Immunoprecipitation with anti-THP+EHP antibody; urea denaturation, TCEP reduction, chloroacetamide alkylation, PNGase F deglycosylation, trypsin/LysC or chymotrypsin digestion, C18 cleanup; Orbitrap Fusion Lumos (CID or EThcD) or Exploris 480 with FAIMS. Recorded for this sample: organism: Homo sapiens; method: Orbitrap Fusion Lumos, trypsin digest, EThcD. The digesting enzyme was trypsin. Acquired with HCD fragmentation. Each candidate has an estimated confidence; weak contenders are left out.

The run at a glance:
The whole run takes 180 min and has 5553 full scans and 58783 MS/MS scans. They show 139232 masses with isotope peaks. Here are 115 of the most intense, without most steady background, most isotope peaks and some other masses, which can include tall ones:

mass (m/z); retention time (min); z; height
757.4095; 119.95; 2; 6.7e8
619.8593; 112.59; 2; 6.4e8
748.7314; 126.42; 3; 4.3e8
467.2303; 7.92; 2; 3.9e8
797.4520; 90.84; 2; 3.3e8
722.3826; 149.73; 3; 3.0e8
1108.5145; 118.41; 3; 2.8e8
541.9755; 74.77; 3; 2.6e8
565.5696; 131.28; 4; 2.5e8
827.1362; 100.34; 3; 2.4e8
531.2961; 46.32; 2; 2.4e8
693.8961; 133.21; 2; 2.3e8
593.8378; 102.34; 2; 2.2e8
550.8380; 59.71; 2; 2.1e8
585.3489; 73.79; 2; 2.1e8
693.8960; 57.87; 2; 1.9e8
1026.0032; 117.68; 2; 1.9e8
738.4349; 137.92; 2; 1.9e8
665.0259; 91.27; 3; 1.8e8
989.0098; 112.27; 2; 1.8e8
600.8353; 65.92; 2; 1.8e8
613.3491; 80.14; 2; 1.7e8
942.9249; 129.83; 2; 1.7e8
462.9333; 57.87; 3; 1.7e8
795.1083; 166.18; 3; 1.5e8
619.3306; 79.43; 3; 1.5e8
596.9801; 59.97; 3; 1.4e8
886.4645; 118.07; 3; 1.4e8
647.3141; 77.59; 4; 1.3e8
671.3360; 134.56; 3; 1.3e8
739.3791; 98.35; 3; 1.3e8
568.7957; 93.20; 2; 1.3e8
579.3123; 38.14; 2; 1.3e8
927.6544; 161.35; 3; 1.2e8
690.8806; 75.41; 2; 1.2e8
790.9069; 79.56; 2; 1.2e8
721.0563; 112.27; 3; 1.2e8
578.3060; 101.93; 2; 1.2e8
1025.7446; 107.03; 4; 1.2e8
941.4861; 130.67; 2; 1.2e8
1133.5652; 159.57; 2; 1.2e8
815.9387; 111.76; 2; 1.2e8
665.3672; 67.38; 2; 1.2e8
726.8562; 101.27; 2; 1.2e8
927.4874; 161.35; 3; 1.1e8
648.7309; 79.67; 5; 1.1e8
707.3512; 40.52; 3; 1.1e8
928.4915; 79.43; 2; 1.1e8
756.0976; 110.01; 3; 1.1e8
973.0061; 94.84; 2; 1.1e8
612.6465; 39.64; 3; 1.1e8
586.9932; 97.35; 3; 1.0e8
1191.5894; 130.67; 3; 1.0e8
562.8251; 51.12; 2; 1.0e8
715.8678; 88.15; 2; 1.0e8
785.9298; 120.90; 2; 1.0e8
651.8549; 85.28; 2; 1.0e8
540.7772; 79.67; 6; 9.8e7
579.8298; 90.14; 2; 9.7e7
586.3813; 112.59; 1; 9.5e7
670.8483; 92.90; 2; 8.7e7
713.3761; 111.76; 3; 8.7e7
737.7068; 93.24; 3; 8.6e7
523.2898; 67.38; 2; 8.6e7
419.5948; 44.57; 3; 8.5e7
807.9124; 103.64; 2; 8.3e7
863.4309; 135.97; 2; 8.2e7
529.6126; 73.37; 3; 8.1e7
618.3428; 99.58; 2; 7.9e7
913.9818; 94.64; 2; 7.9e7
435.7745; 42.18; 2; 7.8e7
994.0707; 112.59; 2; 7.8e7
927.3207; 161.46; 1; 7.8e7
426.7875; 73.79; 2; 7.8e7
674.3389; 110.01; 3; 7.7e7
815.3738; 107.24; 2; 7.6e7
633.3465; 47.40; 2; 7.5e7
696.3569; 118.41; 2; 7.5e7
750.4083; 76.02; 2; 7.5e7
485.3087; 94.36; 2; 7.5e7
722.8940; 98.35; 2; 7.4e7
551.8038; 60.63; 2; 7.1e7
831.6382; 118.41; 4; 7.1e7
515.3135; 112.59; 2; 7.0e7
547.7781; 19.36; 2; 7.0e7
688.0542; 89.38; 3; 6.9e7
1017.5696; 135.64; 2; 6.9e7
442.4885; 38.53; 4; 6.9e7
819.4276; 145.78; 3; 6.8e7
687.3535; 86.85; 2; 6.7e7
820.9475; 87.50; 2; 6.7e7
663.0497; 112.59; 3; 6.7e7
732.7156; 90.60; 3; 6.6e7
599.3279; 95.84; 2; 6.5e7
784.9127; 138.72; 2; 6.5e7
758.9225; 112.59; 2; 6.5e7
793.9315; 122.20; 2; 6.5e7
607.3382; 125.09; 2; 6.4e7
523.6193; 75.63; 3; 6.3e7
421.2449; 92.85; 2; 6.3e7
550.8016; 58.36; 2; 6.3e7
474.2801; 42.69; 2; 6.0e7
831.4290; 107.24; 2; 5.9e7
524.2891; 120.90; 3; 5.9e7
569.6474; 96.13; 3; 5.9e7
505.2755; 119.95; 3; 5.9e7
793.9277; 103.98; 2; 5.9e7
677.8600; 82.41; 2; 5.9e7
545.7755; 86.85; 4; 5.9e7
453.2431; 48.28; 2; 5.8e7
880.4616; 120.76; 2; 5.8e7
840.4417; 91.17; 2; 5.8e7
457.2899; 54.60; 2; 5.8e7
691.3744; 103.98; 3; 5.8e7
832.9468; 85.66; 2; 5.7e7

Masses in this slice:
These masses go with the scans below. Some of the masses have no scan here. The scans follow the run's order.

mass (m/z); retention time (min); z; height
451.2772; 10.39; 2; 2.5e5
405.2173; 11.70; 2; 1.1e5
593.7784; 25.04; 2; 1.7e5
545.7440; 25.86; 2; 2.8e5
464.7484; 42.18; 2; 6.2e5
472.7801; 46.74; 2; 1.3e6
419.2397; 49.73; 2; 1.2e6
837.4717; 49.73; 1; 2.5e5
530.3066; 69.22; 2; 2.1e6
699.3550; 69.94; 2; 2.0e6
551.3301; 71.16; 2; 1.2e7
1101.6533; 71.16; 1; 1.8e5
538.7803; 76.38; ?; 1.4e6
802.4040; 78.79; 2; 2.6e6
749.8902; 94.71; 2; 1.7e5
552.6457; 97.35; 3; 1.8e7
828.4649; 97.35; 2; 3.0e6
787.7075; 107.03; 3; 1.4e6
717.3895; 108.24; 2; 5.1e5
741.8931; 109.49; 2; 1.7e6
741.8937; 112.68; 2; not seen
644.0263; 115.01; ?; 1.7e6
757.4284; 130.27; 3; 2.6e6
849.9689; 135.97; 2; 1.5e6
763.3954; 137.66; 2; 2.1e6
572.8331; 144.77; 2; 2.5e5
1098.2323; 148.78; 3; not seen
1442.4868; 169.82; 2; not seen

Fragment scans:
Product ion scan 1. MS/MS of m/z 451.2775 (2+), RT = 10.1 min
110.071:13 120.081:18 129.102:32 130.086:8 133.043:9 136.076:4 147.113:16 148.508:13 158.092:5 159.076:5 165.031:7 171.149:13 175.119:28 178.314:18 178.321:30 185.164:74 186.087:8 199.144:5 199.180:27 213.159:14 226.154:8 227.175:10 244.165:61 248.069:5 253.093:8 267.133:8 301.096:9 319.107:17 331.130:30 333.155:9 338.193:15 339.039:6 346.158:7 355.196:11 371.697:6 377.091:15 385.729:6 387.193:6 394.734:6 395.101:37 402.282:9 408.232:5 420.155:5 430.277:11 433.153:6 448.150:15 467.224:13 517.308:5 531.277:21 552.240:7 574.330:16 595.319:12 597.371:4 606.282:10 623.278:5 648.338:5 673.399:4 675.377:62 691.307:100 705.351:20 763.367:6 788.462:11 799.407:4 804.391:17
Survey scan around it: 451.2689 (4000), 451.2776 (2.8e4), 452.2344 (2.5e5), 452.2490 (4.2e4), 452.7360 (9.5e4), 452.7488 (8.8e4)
Explained peaks:
y6: 675.377
y1: 175.119
a2: 199.180
y5: 574.330
y6 2+: 338.193
y7: 788.462
b2: 227.175
y3: 402.282
y7 2+: 394.734
y7-H2O 2+: 385.729
y1-NH3: 158.092
y4: 517.308
Likeliest peptide: ILTGDKVR
Conf.: 99%
Also possible: none close
Likely co-fragmented peptide: HDIGEAMK (2+), giving y1 147.113, b2 253.093, b5 552.240, b6 623.278, y6 648.338, y7 763.367

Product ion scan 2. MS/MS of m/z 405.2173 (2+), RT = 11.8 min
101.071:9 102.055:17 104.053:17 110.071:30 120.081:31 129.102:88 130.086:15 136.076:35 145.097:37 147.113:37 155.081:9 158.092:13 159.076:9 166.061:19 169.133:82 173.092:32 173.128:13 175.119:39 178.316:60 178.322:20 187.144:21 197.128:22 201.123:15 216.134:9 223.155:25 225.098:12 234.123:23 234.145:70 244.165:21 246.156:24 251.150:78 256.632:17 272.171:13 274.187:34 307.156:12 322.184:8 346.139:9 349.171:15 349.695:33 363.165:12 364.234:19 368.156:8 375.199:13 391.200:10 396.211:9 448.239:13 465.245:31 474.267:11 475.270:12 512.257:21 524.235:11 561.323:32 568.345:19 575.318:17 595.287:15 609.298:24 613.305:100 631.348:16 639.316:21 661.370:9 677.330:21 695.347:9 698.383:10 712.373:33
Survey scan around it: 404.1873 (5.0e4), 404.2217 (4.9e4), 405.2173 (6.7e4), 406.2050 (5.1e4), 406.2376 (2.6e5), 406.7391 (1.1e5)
Explained peaks:
y5: 613.305
a2: 169.133
y1: 175.119
y6: 712.373
imm H: 110.071
y2: 246.156
b2: 197.128
y4: 512.257
imm E: 102.055
y4 2+: 256.632
y1-NH3: 158.092
y3: 375.199
y5 2+: 307.156
y6-NH3: 695.347
precursor-H2O 2+: 396.211
internal THE: 368.156
Likeliest peptide: PVTHEAR
Conf.: 99%
Also possible: none close

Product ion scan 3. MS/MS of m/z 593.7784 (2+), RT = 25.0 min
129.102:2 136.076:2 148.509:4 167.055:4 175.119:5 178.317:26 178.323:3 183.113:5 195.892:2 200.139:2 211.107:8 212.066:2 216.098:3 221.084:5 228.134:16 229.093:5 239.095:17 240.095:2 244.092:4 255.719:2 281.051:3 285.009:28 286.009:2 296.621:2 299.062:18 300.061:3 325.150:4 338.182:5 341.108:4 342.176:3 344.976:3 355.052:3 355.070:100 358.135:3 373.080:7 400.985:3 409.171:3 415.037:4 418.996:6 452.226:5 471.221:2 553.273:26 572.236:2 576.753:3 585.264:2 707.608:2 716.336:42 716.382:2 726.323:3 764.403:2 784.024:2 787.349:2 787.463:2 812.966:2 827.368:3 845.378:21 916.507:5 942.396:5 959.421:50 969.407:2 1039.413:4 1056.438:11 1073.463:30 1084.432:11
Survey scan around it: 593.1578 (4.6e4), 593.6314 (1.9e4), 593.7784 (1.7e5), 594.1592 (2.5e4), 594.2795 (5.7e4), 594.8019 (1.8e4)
Explained peaks:
y7: 959.421
y5: 716.336
y8: 1073.463
y4: 553.273
y6: 845.378
b2: 228.134
y8-NH3: 1056.438
b2-NH3: 211.107
y7-NH3: 942.396
y1: 175.119
internal NN: 229.093
y3: 452.226
y2: 338.182
internal NE: 244.092
b3-NH3: 325.150
internal NNE: 358.135
y6-H2O: 827.368
b3: 342.176
internal TN: 216.098
a2: 200.139
precursor-NH3 2+: 585.264
b4: 471.221
imm Y: 136.076
Likeliest peptide: INNEYTNYR
Conf.: 99%
Also possible: none close

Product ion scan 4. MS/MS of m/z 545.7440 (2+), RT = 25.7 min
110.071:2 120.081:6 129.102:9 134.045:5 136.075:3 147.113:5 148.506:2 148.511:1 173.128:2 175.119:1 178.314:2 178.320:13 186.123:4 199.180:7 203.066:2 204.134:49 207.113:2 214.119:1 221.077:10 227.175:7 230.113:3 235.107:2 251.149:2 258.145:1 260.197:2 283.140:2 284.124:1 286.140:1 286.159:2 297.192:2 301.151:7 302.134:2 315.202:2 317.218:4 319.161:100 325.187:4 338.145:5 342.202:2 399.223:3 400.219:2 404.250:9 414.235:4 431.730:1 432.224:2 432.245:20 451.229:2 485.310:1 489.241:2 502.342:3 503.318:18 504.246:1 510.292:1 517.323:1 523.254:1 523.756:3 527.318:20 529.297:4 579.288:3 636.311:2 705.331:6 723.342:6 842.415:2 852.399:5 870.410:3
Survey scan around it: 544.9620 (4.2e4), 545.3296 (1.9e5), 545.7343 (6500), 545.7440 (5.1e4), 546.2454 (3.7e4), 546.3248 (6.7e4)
Explained peaks:
y2: 221.077
b7: 723.342
imm F: 120.081
b7-H2O: 705.331
b8-H2O: 852.399
b3: 338.145
y1: 134.045
b5: 579.288
b8: 870.410
b4: 451.229
a8: 842.415
y2-H2O: 203.066
imm H: 110.071
b6: 636.311
Likeliest peptide: AEHLQGSFSD
Conf.: 90%
Also possible: none close

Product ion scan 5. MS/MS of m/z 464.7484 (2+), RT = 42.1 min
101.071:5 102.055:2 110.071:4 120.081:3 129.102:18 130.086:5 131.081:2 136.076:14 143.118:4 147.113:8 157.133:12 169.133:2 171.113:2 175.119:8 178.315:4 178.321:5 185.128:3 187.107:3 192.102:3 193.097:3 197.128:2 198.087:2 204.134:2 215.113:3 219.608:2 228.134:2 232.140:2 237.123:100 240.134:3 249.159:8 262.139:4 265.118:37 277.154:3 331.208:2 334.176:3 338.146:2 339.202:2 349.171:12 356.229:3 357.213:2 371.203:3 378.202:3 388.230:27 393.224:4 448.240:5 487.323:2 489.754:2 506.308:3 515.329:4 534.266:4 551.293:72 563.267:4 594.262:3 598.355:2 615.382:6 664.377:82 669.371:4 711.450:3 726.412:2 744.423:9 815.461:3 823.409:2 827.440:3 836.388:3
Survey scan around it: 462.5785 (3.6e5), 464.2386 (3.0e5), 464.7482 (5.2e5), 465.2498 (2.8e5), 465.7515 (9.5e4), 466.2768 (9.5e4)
Explained peaks:
a2: 237.123
y6: 664.377
y5: 551.293
b2: 265.118
y4: 388.230
imm Y: 136.076
internal YI-CO: 249.159
y1: 175.119
y5-NH3: 534.266
y7: 827.440
internal IYG: 334.176
y2-NH3: 215.113
b3: 378.202
internal YI: 277.154
y4-NH3: 371.203
y2: 232.140
y3: 331.208
Likeliest peptide: TYIYGVGR
Conf.: 99%
Also possible: none close

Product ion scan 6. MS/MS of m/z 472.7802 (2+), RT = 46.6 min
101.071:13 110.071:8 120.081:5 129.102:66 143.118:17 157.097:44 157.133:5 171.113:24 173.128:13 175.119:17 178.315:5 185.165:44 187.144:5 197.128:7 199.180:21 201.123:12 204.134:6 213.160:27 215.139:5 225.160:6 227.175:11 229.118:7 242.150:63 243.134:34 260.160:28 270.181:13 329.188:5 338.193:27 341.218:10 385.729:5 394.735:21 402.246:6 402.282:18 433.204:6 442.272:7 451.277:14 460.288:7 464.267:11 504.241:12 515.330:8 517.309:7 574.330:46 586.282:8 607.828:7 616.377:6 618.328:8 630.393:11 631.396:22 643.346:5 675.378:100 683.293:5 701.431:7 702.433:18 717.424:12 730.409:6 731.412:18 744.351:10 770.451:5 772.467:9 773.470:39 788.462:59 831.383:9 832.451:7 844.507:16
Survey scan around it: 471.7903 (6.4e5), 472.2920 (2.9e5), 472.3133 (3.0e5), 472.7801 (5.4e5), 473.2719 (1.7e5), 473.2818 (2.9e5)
Against scan 1, the neutral mass is about 43.01 Da heavier. Recurring here: scan 1's y1, y3, y4, y5, y6, y6 2+, y7 and y7 2+. Shifted by that mass: that scan's b2 to 270.181.
Explained peaks:
y6: 675.378
a1: 129.102
y7: 788.462
y5: 574.330
b1: 157.097
y6 2+: 338.193
y7 2+: 394.735
y3: 402.282
y1: 175.119
b2: 270.181
precursor-NH3 2+: 464.267
internal LT-H2O: 197.128
y4: 517.309
internal LT: 215.139
y6-H2O 2+: 329.188
internal LT-CO: 187.144
Likeliest peptide: (+43.01)-ILTGDKVR
Conf.: 85%
Also possible: none close

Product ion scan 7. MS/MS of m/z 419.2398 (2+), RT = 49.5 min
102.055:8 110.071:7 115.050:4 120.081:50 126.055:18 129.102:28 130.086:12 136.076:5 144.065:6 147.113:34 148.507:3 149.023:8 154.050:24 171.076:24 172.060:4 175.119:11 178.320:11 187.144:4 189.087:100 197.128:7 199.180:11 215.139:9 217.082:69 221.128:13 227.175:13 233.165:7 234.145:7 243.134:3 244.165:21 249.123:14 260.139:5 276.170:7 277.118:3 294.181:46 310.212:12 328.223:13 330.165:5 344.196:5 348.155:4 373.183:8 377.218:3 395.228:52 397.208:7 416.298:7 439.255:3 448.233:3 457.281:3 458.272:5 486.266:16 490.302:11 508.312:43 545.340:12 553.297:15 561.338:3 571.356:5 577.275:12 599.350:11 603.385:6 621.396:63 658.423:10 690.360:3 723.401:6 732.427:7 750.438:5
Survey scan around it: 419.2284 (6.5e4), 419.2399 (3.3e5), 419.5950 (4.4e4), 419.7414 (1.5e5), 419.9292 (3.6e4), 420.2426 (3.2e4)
Explained peaks:
a2: 189.087
b2: 217.082
y5: 621.396
y3: 395.228
imm F: 120.081
y2: 294.181
y4: 508.312
y1: 147.113
y1-H2O: 129.102
internal TF: 249.123
internal IL: 227.175
internal ILT: 328.223
internal TF-CO: 221.128
internal ILT-H2O: 310.212
y1-NH3: 130.086
internal IL-CO: 199.180
y4-H2O: 490.302
internal LT: 215.139
imm E: 102.055
y2-H2O: 276.170
internal LT-H2O: 197.128
y6-H2O: 732.427
y5-H2O: 603.385
b3: 330.165
y6: 750.438
internal LT-CO: 187.144
y3-H2O: 377.218
internal EI: 243.134
Likeliest peptide: SEILTFK
Conf.: 99%
Also possible: none close
Likely co-fragmented peptide: RDTLLLELKR (3+), giving y1 175.119, b3 373.183, y3 416.298, b4 486.266, y4 545.340, b5 599.350, y5 658.423

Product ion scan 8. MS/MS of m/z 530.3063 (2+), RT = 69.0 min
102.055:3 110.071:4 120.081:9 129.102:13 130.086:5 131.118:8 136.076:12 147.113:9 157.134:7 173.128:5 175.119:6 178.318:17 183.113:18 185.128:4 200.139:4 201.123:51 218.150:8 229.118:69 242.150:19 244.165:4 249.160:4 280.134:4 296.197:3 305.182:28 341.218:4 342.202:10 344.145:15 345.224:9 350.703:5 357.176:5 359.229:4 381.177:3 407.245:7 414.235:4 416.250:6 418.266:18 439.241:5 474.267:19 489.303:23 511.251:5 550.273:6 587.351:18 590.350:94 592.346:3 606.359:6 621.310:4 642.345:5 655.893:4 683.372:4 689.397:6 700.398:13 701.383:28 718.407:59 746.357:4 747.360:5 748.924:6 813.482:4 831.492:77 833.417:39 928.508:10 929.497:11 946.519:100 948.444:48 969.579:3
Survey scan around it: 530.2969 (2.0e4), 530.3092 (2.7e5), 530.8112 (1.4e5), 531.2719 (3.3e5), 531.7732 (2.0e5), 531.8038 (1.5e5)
Explained peaks:
y9: 946.519
y6: 590.350
y8: 831.492
b2: 229.118
y7: 718.407
a2: 201.123
y7-NH3: 701.383
y3: 305.182
y5: 489.303
internal LQ: 242.150
y4: 418.266
y7-H2O: 700.398
y1-H2O: 129.102
y9-NH3: 929.497
y9-H2O: 928.508
b3: 342.202
y1: 147.113
y2: 218.150
internal AL-CO: 157.134
y8-H2O 2+: 407.245
y8 2+: 416.250
y1-NH3: 130.086
b6: 642.345
internal DLQ: 357.176
y7-H2O 2+: 350.703
internal LQTA: 414.235
y8-H2O: 813.482
internal AL: 185.128
y2-H2O: 200.139
Likeliest peptide: IDLQTALSAK
Conf.: 99%
Also possible: none close

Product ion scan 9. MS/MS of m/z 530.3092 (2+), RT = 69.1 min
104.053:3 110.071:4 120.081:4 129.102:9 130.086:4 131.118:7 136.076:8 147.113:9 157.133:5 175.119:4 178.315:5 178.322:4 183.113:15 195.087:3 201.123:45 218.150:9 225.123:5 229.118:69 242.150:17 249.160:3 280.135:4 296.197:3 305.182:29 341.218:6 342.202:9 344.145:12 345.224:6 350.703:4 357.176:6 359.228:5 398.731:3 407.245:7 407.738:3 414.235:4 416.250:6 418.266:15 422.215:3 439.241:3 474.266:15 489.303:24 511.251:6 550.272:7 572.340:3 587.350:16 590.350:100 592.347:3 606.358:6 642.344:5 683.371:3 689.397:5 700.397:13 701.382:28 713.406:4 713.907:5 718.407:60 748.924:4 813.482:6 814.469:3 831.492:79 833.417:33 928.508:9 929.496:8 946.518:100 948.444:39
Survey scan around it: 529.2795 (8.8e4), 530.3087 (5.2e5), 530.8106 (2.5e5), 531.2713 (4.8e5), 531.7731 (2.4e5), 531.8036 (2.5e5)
Same precursor as scan 8 and at about the same time. The peaks in common include scan 8's y3, y4, y5, y6, y7, y8, y8 2+ and y9.
Explained peaks:
y6: 590.350
y9: 946.518
y8: 831.492
b2: 229.118
y7: 718.407
a2: 201.123
y3: 305.182
y7-NH3: 701.382
y5: 489.303
internal LQ: 242.150
y4: 418.266
y7-H2O: 700.397
b3: 342.202
y9-H2O: 928.508
y1: 147.113
y2: 218.150
y1-H2O: 129.102
y9-NH3: 929.496
y8-H2O 2+: 407.245
y8 2+: 416.250
y8-H2O: 813.482
internal DLQ: 357.176
b6: 642.344
internal LQTA: 414.235
y7-H2O 2+: 350.703
y1-NH3: 130.086
y8-NH3: 814.469
y6-H2O: 572.340
y8-NH3 2+: 407.738
Likeliest peptide: IDLQTALSAK
Conf.: 90%
Also possible: none close

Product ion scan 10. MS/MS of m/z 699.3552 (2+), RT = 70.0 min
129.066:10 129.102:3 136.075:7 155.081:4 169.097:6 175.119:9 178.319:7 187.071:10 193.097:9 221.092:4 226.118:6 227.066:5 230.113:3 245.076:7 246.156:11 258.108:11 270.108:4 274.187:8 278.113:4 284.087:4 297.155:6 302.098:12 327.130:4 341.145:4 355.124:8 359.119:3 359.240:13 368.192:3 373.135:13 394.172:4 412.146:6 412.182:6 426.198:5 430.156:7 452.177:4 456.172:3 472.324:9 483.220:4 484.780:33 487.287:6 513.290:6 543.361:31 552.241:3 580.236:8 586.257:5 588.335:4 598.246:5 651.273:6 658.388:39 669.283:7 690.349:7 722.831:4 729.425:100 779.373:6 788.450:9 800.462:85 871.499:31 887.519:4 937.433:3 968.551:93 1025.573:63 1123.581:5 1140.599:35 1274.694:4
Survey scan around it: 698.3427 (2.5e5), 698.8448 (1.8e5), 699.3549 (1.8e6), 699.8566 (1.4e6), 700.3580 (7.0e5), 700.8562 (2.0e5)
Explained peaks:
y7: 729.425
y10: 968.551
y8: 800.462
y11: 1025.573
y6: 658.388
y12: 1140.599
y10 2+: 484.780
y9: 871.499
y5: 543.361
y3: 359.240
b4: 373.135
internal GED: 302.098
b3: 258.108
y2: 246.156
b2: 129.066
internal GE: 187.071
y1: 175.119
y4: 472.324
b4-H2O: 355.124
b7-H2O: 580.236
b8: 669.283
b5: 430.156
precursor-H2O 2+: 690.349
internal ED: 245.076
internal PA: 169.097
b5-H2O: 412.146
internal GPAA: 297.155
internal GPA: 226.118
b8-H2O: 651.273
y11 2+: 513.290
internal ED-H2O: 227.066
b7: 598.246
y12-NH3: 1123.581
internal PAAAD: 426.198
internal DGP: 270.108
internal GED-H2O: 284.087
internal DGPA: 341.145
internal GP: 155.081
internal GEDG: 359.119
a3: 230.113
Likeliest peptide: AGEDGPAAADALLAR
Conf.: 99%
Also possible: none close

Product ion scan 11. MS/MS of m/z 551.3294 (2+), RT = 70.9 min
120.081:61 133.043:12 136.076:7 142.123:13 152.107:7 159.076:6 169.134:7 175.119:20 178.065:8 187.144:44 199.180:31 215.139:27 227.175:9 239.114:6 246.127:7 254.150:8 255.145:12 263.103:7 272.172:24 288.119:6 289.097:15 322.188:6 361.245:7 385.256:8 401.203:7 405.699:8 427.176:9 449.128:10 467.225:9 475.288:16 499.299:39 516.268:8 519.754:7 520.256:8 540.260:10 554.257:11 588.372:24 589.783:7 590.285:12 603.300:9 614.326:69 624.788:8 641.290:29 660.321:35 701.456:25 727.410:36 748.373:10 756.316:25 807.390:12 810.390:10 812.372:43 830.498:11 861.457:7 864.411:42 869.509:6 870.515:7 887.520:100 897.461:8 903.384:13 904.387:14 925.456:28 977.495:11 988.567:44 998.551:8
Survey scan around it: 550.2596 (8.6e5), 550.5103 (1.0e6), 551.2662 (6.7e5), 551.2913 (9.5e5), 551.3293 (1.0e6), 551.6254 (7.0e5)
Explained peaks:
y8: 887.520
a2: 187.144
y9: 988.567
b2: 215.139
y6: 701.456
y5: 588.372
y4: 475.288
y7: 830.498
b3-H2O: 254.150
b4: 401.203
y3: 361.245
internal TGE: 288.119
y8-H2O: 869.509
Likeliest peptide: LTGELLNTLK
Conf.: 99%
Also possible: none close
Likely co-fragmented peptide: AM(+15.99)AHITGGGLLDNIPR (3+), giving y1 175.119, y2 272.172, y3 385.256, b4 427.176, y4 499.299, b5 540.260, y5 614.326, y6 727.410, b9 812.372, b10 925.456

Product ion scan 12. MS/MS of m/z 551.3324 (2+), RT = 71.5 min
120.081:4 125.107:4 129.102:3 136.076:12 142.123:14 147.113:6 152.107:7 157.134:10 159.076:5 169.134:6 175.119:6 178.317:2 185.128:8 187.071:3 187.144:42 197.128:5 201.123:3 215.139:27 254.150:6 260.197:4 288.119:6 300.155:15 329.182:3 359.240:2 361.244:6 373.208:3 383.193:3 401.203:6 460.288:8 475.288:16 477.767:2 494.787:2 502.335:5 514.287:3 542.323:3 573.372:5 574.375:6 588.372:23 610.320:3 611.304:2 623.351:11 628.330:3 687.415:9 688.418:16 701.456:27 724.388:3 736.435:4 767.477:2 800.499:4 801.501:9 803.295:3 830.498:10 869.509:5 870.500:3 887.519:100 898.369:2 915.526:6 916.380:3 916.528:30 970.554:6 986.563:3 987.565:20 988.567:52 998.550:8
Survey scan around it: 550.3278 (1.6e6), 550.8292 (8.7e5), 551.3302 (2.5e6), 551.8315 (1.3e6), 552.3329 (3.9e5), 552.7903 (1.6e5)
Same precursor as scan 11. The peaks in common include scan 11's b4, y3, y4, y5, y6, y7, y8 and y9.
Explained peaks:
y8: 887.519
y9: 988.567
a2: 187.144
y6: 701.456
b2: 215.139
y5: 588.372
y4: 475.288
y7: 830.498
internal TGE: 288.119
b4: 401.203
y3: 361.244
b3-H2O: 254.150
y9-H2O: 970.554
y1: 147.113
internal TG: 159.076
y8-H2O: 869.509
b2-H2O: 197.128
y2: 260.197
y1-H2O: 129.102
y8-NH3: 870.500
internal GE: 187.071
internal LNT: 329.182
precursor-H2O 2+: 542.323
a4: 373.208
b4-H2O: 383.193
b7-NH3: 724.388
b5: 514.287
y9 2+: 494.787
Likeliest peptide: LTGELLNTLK
Conf.: 99%
Also possible: none close
Likely co-fragmented peptide: IADLNATLIR (2+), giving y1 175.119, b2 185.128, b3 300.155, y4 502.335, y5 573.372, y6 687.415, y7 800.499, y8 915.526, y9 986.563

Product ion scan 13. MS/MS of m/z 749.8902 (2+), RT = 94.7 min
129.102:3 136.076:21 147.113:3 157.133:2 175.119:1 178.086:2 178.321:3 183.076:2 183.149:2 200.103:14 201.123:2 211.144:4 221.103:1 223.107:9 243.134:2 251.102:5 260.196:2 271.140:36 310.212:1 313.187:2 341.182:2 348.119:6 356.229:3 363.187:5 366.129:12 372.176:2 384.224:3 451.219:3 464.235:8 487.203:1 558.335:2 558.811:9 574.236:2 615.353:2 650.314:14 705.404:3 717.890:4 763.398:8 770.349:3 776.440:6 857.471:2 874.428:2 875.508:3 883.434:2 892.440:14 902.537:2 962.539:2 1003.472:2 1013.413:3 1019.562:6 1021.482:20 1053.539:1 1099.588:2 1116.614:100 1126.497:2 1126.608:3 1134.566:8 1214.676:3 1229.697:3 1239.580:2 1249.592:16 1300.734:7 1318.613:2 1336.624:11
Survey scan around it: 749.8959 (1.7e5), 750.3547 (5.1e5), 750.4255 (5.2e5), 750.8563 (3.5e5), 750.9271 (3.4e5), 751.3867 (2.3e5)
Explained peaks:
precursor-CH4SO 2+: 717.890
y11: 1214.676
b9: 1013.413
y1-H2O: 129.102
y1: 147.113
b10: 1126.497
y2: 260.196
b11: 1239.580
b2-CH4SO: 221.103
Likeliest peptide: HM(+15.99)GWVEAADLIIK
Conf.: 90%
Also possible: none close
Likely co-fragmented peptide: AQALPGSVAFLQAAR (2+), giving y1 175.119, b2 200.103, b3 271.140, b4 384.224, y5 558.335, y6 705.404, y7 776.440, y8 875.508, y9 962.539, y10 1019.562, y11 1116.614, y12 1229.697, y13 1300.734

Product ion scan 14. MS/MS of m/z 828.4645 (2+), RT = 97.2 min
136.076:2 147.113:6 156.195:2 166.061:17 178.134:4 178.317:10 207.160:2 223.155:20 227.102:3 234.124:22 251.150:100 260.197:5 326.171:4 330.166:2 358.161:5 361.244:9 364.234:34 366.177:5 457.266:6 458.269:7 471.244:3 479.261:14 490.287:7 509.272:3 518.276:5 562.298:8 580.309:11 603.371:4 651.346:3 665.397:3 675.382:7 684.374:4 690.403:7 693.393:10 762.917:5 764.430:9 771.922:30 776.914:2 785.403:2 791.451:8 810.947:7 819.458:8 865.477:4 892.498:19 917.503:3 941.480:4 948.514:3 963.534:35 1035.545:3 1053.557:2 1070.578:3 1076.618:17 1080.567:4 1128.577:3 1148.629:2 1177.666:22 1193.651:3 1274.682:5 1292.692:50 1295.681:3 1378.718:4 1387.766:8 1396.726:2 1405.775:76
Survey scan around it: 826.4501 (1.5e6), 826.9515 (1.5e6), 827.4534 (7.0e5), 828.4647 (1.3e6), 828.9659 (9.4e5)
Explained peaks:
b2: 251.150
y13: 1405.775
y12: 1292.692
y9: 963.534
b3: 364.234
y14 2+: 771.922
y11: 1177.666
a2: 223.155
y8: 892.498
y10: 1076.618
b4: 479.261
b5: 580.309
b6: 693.393
y3: 361.244
b7: 764.430
b5-H2O: 562.298
y13-H2O: 1387.766
y7: 791.451
precursor-H2O 2+: 819.458
y6: 690.403
y4: 490.287
b6-H2O: 675.382
y1: 147.113
internal LETL: 457.266
internal HLD: 366.177
y14-H2O 2+: 762.917
y12-H2O: 1274.682
b10-H2O 2+: 518.276
y2: 260.197
y5: 603.371
b13-H2O: 1378.718
b8: 865.477
b12: 1295.681
b10-H2O: 1035.545
a6: 665.397
b9-H2O: 948.514
b11-H2O: 1148.629
b13: 1396.726
internal LDT: 330.166
b10: 1053.557
Likeliest peptide: LHLDTLATTSLETLK
Conf.: 99%
Also possible: none close

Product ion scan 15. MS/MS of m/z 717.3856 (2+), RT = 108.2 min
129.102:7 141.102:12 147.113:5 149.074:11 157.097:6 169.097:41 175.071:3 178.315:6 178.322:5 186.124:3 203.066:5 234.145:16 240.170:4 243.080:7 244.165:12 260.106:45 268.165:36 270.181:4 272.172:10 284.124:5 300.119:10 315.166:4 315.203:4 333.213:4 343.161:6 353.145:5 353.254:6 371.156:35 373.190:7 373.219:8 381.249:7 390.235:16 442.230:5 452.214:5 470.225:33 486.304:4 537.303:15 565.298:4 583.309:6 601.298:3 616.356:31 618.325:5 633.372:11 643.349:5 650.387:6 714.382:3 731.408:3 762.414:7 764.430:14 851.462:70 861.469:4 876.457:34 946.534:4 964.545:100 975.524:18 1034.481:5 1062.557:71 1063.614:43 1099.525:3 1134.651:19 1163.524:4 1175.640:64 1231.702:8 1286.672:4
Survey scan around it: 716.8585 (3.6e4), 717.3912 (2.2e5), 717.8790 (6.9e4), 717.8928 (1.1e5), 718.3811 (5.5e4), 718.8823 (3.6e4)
Explained peaks:
y9: 964.545
y8: 851.462
y10: 1063.614
internal PA: 169.097
internal PAV: 268.165
b4: 371.156
b5: 470.225
y12 2+: 616.356
y11: 1134.651
y2: 234.145
y4: 390.235
y5: 537.303
y7: 764.430
internal PA-CO: 141.102
b3: 300.119
y12: 1231.702
y1-H2O: 129.102
internal PAVI: 381.249
a4: 343.161
y6: 650.387
b6: 583.309
internal GV: 157.097
b5-H2O: 452.214
internal DPA: 284.124
b4-H2O: 353.145
a5: 442.230
b2: 203.066
y1: 147.113
y3: 333.213
y3-H2O: 315.203
b6-H2O: 565.298
internal ISN: 315.166
y9-H2O: 946.534
a2: 175.071
Likeliest peptide: SDPAVISNLFGVSK
Conf.: 99%
Also possible: none close
Likely co-fragmented peptide: MQISVNEFLTPR (2+), giving b2 260.106, y2 272.172, b3 373.190, y3 373.219, y4 486.304, y5 633.372, y6 762.414, y7 876.457, y8 975.524, y9 1062.557, y10 1175.640

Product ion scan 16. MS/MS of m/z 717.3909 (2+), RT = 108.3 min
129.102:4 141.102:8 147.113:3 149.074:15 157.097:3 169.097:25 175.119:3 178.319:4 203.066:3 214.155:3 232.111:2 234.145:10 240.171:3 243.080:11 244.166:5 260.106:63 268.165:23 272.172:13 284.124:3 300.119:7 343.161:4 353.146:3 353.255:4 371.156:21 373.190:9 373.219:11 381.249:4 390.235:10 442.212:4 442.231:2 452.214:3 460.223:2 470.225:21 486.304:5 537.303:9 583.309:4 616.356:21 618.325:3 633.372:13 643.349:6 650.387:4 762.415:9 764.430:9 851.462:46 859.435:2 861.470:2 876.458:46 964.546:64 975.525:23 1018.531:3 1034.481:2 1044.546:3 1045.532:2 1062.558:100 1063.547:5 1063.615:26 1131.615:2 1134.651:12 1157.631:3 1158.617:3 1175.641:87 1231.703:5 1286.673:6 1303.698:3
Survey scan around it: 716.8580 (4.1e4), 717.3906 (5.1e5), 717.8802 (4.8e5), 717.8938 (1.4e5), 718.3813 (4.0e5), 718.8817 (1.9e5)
The same precursor as scan 15 and at about the same time. The peaks in common include that scan's y6, y7, y8, y9, y10, y11, y12 and y12 2+.
Explained peaks:
y9: 964.546
y8: 851.462
y10: 1063.615
internal PAV: 268.165
b4: 371.156
y12 2+: 616.356
b5: 470.225
y11: 1134.651
y2: 234.145
y4: 390.235
y5: 537.303
y7: 764.430
b3: 300.119
y12: 1231.703
internal PAVI: 381.249
y6: 650.387
a4: 343.161
y1-H2O: 129.102
b6: 583.309
b10: 1044.546
b5-H2O: 452.214
b4-H2O: 353.146
internal DPA: 284.124
y1: 147.113
b2: 203.066
a5: 442.231
Likeliest peptide: SDPAVISNLFGVSK
Conf.: 90%
Also possible: none close

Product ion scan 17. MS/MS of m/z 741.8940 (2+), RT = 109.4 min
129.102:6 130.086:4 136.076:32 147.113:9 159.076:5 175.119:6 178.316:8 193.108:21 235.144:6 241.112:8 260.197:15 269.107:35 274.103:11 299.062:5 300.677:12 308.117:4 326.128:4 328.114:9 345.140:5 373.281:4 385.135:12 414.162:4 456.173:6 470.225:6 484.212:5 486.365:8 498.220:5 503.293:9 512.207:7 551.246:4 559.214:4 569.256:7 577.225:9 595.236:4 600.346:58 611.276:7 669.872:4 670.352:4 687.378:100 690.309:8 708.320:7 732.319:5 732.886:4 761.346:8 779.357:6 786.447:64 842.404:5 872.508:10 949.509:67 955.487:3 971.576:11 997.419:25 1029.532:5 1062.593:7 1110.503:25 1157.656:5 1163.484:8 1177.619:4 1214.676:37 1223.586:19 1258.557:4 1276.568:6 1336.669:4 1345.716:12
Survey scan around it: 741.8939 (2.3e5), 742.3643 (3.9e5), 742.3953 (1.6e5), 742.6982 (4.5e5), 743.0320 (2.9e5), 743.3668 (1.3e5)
Compared with scan 13, the neutral mass is about 15.99 Da lighter. Shared peaks include that scan's y1, y2 and y11. Shifted by that mass: scan 13's b9 to 997.419, b10 to 1110.503, b11 to 1223.586.
Explained peaks:
y11: 1214.676
b2: 269.107
b9: 997.419
b10: 1110.503
b11: 1223.586
y2: 260.197
y12: 1345.716
y9: 971.576
y8: 872.508
y1: 147.113
a2: 241.112
y4: 486.365
b4: 512.207
b5: 611.276
y1-H2O: 129.102
a4: 484.212
y10: 1157.656
b12: 1336.669
b3-H2O: 308.117
b3: 326.128
y1-NH3: 130.086
precursor-H2O 2+: 732.886
y3: 373.281
Likeliest peptide: HMGWVEAADLIIK
Conf.: 99%
Also possible: none close
Likely co-fragmented peptide: SADASYLAGPDDIYVSPSQIR (3+), giving b2 159.076, y1 175.119, b3 274.103, b4 345.140, y4 503.293, b6 595.236, y5 600.346, y6 687.378, b7 708.320, b8 779.357, y7 786.447, y8 949.509, y9 1062.593, b12 1163.484, y10 1177.619, b13 1276.568

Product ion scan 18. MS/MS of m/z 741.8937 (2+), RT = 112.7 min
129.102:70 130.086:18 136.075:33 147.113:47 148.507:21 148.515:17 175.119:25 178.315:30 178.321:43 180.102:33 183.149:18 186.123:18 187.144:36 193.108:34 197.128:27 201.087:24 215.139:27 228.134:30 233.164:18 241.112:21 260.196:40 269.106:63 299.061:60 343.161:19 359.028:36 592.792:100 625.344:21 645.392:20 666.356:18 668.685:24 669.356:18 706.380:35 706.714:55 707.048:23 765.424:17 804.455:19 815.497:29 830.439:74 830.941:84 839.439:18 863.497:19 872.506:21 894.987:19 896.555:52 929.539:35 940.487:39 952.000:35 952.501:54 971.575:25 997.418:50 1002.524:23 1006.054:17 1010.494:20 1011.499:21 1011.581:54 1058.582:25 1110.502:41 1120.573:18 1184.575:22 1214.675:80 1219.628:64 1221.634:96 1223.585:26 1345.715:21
Same precursor as scan 17, but 3 min later. Shared peaks include that scan's b10, b11, y1, y2, y8, y9, y11 and y12.
Explained peaks:
y11: 1214.675
y1-H2O: 129.102
b2: 269.106
b9: 997.418
y1: 147.113
b10: 1110.502
y2: 260.196
b11: 1223.585
y9: 971.575
y12: 1345.715
a2: 241.112
y8: 872.506
y1-NH3: 130.086
Likeliest peptide: HMGWVEAADLIIK
Conf.: 99%
Also possible: none close

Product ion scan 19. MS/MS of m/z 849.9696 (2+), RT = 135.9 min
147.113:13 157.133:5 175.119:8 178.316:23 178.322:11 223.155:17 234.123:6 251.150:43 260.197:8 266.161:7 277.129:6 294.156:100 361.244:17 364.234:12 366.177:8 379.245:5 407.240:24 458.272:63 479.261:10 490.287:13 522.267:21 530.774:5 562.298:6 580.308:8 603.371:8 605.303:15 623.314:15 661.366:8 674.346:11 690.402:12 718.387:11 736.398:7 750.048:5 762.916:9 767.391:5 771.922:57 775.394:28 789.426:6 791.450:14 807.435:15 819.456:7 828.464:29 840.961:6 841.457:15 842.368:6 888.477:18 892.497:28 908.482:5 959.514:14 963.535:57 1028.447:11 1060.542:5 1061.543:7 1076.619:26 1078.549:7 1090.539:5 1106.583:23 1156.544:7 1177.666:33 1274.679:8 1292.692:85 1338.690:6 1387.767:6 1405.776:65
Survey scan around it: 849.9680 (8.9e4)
Relative to scan 14, the neutral mass is about 43.01 Da heavier. Recurring here: that scan's y7, y8, y9, y10, y11, y12, y13 and y14 2+. Moved by the same mass: scan 14's b2 to 294.156, b3 to 407.240, b4 to 522.267, b5 to 623.314, b6 to 736.398.
Explained peaks:
b2: 294.156
y12: 1292.692
y13: 1405.776
y14 2+: 771.922
y9: 963.535
internal HL: 251.150
y11: 1177.666
y8: 892.497
y10: 1076.619
b3: 407.240
b4: 522.267
y3: 361.244
internal HL-CO: 223.155
b5-H2O: 605.303
b7: 807.435
b5: 623.314
precursor-NH3 2+: 841.457
y7: 791.450
y4: 490.287
y1: 147.113
y6: 690.402
b6-H2O: 718.387
y14-H2O 2+: 762.916
y2: 260.197
y5: 603.371
internal HLD: 366.177
y12-H2O: 1274.679
a2: 266.161
b10-H2O: 1078.549
b6: 736.398
y13-H2O: 1387.767
precursor-H2O 2+: 840.961
b7-H2O: 789.426
b12: 1338.690
a3: 379.245
b8: 908.482
Likeliest peptide: (+43.01)-LHLDTLATTSLETLK
Conf.: 85%
Also possible: none close

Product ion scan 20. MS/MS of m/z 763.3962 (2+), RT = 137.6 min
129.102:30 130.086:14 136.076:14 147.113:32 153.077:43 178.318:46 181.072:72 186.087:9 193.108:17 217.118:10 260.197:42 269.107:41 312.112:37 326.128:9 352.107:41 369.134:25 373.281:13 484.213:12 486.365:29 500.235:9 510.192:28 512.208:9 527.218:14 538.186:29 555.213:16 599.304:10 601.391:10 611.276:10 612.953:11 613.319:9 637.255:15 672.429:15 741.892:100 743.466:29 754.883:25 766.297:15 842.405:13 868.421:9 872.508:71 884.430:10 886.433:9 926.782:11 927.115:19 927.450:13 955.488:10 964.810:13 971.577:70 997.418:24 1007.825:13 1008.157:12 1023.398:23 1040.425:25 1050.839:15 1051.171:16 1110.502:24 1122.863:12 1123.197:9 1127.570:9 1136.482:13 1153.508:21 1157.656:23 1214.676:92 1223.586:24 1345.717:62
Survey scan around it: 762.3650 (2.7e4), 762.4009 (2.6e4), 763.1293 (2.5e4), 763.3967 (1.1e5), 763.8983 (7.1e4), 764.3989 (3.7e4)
Against scan 17, this peptide measures about 43.00 Da heavier. Shared peaks include that scan's y2, y3, y4, y8, y9, y10, y11 and y12. Shifted by that mass: that scan's b2 to 312.112, b3 to 369.134, b4 to 555.213, b9 to 1040.425, b10 to 1153.508.
Explained peaks:
y11: 1214.676
b1: 181.072
y8: 872.508
y9: 971.577
y12: 1345.717
a1: 153.077
y2: 260.197
b2: 312.112
y1: 147.113
y1-H2O: 129.102
y4: 486.365
y7: 743.466
b9: 1040.425
b3: 369.134
precursor-NH3 2+: 754.883
y10: 1157.656
b10: 1153.508
b4: 555.213
y6: 672.429
y1-NH3: 130.086
a4: 527.218
y3: 373.281
y5: 601.391
Likeliest peptide: (+43.01)-HMGWVEAADLIIK
Conf.: 90%
Also possible: none close

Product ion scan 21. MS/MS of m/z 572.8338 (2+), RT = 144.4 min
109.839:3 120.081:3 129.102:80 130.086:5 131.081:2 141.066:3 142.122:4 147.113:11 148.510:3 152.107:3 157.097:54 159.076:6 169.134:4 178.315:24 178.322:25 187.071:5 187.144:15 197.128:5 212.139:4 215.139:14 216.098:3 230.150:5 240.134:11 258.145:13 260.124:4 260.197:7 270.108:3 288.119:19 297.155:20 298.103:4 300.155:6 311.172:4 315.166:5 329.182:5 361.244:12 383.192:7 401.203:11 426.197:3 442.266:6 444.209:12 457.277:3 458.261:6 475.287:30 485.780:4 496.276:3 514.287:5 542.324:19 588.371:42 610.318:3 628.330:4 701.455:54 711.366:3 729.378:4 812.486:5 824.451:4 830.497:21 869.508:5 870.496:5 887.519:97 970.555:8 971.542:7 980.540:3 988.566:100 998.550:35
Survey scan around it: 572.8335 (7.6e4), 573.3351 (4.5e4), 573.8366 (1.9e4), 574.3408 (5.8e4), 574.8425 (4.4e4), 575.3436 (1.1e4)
Compared with scan 12, this peptide measures about 43.00 Da heavier. Recurring here: scan 12's y2, y3, y4, y5, y6, y7, y8 and y9. Shifted by that mass: scan 12's b2 to 258.145, b4 to 444.209.
Explained peaks:
y9: 988.566
y8: 887.519
a1: 129.102
y6: 701.455
b1: 157.097
y5: 588.371
b9: 998.550
y4: 475.287
y7: 830.497
b3-H2O: 297.155
internal TGE: 288.119
internal TL-CO: 187.144
internal TL: 215.139
b2: 258.145
y3: 361.244
b4: 444.209
b2-H2O: 240.134
y1: 147.113
internal TGEL: 401.203
y9-H2O: 970.555
y9-NH3: 971.542
y2: 260.197
internal GEL: 300.155
y4-NH3: 458.261
internal LLNT: 442.266
internal TG: 159.076
internal LNT: 329.182
b3: 315.166
y1-NH3: 130.086
a2: 230.150
y8-NH3: 870.496
y8-H2O: 869.508
y7-H2O: 812.486
internal TL-H2O: 197.128
internal GE: 187.071
internal LNT-H2O: 311.172
y9-H2O 2+: 485.780
internal TGE-H2O: 270.108
y4-H2O: 457.277
b9-H2O: 980.540
internal TG-H2O: 141.066
internal NT: 216.098
b4-H2O: 426.197
internal TG-CO: 131.081
Likeliest peptide: (+43.01)-LTGELLNTLK
Conf.: 70%
Also possible: none close

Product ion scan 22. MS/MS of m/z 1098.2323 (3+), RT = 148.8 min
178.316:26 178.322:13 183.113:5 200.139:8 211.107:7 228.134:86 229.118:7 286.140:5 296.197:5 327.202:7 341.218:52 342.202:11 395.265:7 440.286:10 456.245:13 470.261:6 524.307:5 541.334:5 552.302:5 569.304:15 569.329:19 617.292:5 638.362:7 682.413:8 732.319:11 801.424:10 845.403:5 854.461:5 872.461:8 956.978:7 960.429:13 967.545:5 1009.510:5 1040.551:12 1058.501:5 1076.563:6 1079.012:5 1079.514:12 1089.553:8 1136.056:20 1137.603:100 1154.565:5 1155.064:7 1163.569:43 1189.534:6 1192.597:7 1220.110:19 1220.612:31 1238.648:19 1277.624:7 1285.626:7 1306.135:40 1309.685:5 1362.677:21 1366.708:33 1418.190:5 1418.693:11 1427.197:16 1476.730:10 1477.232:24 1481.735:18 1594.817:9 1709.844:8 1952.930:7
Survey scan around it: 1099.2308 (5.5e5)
Explained peaks:
y10: 1137.603
b2: 228.134
b3: 341.218
y21 2+: 1163.569
y24 2+: 1306.135
y13: 1366.708
y22 2+ iso1: 1220.612
y27 2+ iso1: 1477.232
y25 2+: 1362.677
y11: 1238.648
b5: 569.329
y22 2+: 1220.110
y14: 1481.735
y26 2+: 1427.197
y10 2+: 569.304
internal NIVE: 456.245
y9: 1040.551
internal PLYNED: 732.319
y26-NH3 2+: 1418.693
internal IVE: 342.202
y27 2+: 1476.730
b4: 440.286
y6: 801.424
y15: 1594.817
b6: 682.413
y16: 1709.844
y7: 872.461
a2: 200.139
y23 2+: 1277.624
y21-NH3 2+: 1155.064
b2-NH3: 211.107
internal NIV: 327.202
y5: 638.362
y18: 1952.930
internal VE: 229.118
b8: 854.461
b5-NH3: 552.302
y26-H2O 2+: 1418.190
internal PLYNE: 617.292
b9: 967.545
y19 2+: 1058.501
internal IGD: 286.140
y12: 1309.685
a5: 541.334
y21-H2O 2+: 1154.565
Likeliest peptide: LNIVEIGDLPLYNEDIDGATPPAAYSTFRK
Conf.: 99%
Also possible: none close

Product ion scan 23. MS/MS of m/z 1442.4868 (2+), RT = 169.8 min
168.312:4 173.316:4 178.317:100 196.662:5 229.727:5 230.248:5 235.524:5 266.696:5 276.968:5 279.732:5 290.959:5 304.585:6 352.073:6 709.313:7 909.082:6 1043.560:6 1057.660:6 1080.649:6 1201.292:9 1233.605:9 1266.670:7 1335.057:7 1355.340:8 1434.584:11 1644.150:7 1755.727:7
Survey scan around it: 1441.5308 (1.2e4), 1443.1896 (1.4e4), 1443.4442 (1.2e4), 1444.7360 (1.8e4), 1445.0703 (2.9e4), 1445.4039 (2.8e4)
Explained peaks: no ion series assigned
Likeliest peptide: unassigned

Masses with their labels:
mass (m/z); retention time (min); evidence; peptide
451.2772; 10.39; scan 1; ILTGDKVR
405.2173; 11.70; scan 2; PVTHEAR
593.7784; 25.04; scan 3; INNEYTNYR
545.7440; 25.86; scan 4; AEHLQGSFSD
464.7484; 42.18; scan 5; TYIYGVGR
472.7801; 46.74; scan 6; (+43.01)-ILTGDKVR
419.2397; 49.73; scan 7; SEILTFK
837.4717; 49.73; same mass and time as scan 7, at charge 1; SEILTFK
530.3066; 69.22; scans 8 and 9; IDLQTALSAK
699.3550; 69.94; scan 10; AGEDGPAAADALLAR
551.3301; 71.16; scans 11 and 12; LTGELLNTLK
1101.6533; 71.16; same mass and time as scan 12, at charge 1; LTGELLNTLK
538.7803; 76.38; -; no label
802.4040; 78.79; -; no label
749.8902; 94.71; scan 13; HM(+15.99)GWVEAADLIIK
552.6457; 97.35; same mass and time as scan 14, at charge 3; LHLDTLATTSLETLK
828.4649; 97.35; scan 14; LHLDTLATTSLETLK
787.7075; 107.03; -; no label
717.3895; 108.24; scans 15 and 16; SDPAVISNLFGVSK
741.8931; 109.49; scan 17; HMGWVEAADLIIK
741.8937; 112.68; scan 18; HMGWVEAADLIIK
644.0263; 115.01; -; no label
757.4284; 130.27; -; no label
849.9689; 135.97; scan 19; (+43.01)-LHLDTLATTSLETLK
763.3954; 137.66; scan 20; (+43.01)-HMGWVEAADLIIK
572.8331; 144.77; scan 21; (+43.01)-LTGELLNTLK (uncertain)
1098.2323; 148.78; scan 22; LNIVEIGDLPLYNEDIDGATPPAAYSTFRK
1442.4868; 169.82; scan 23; no label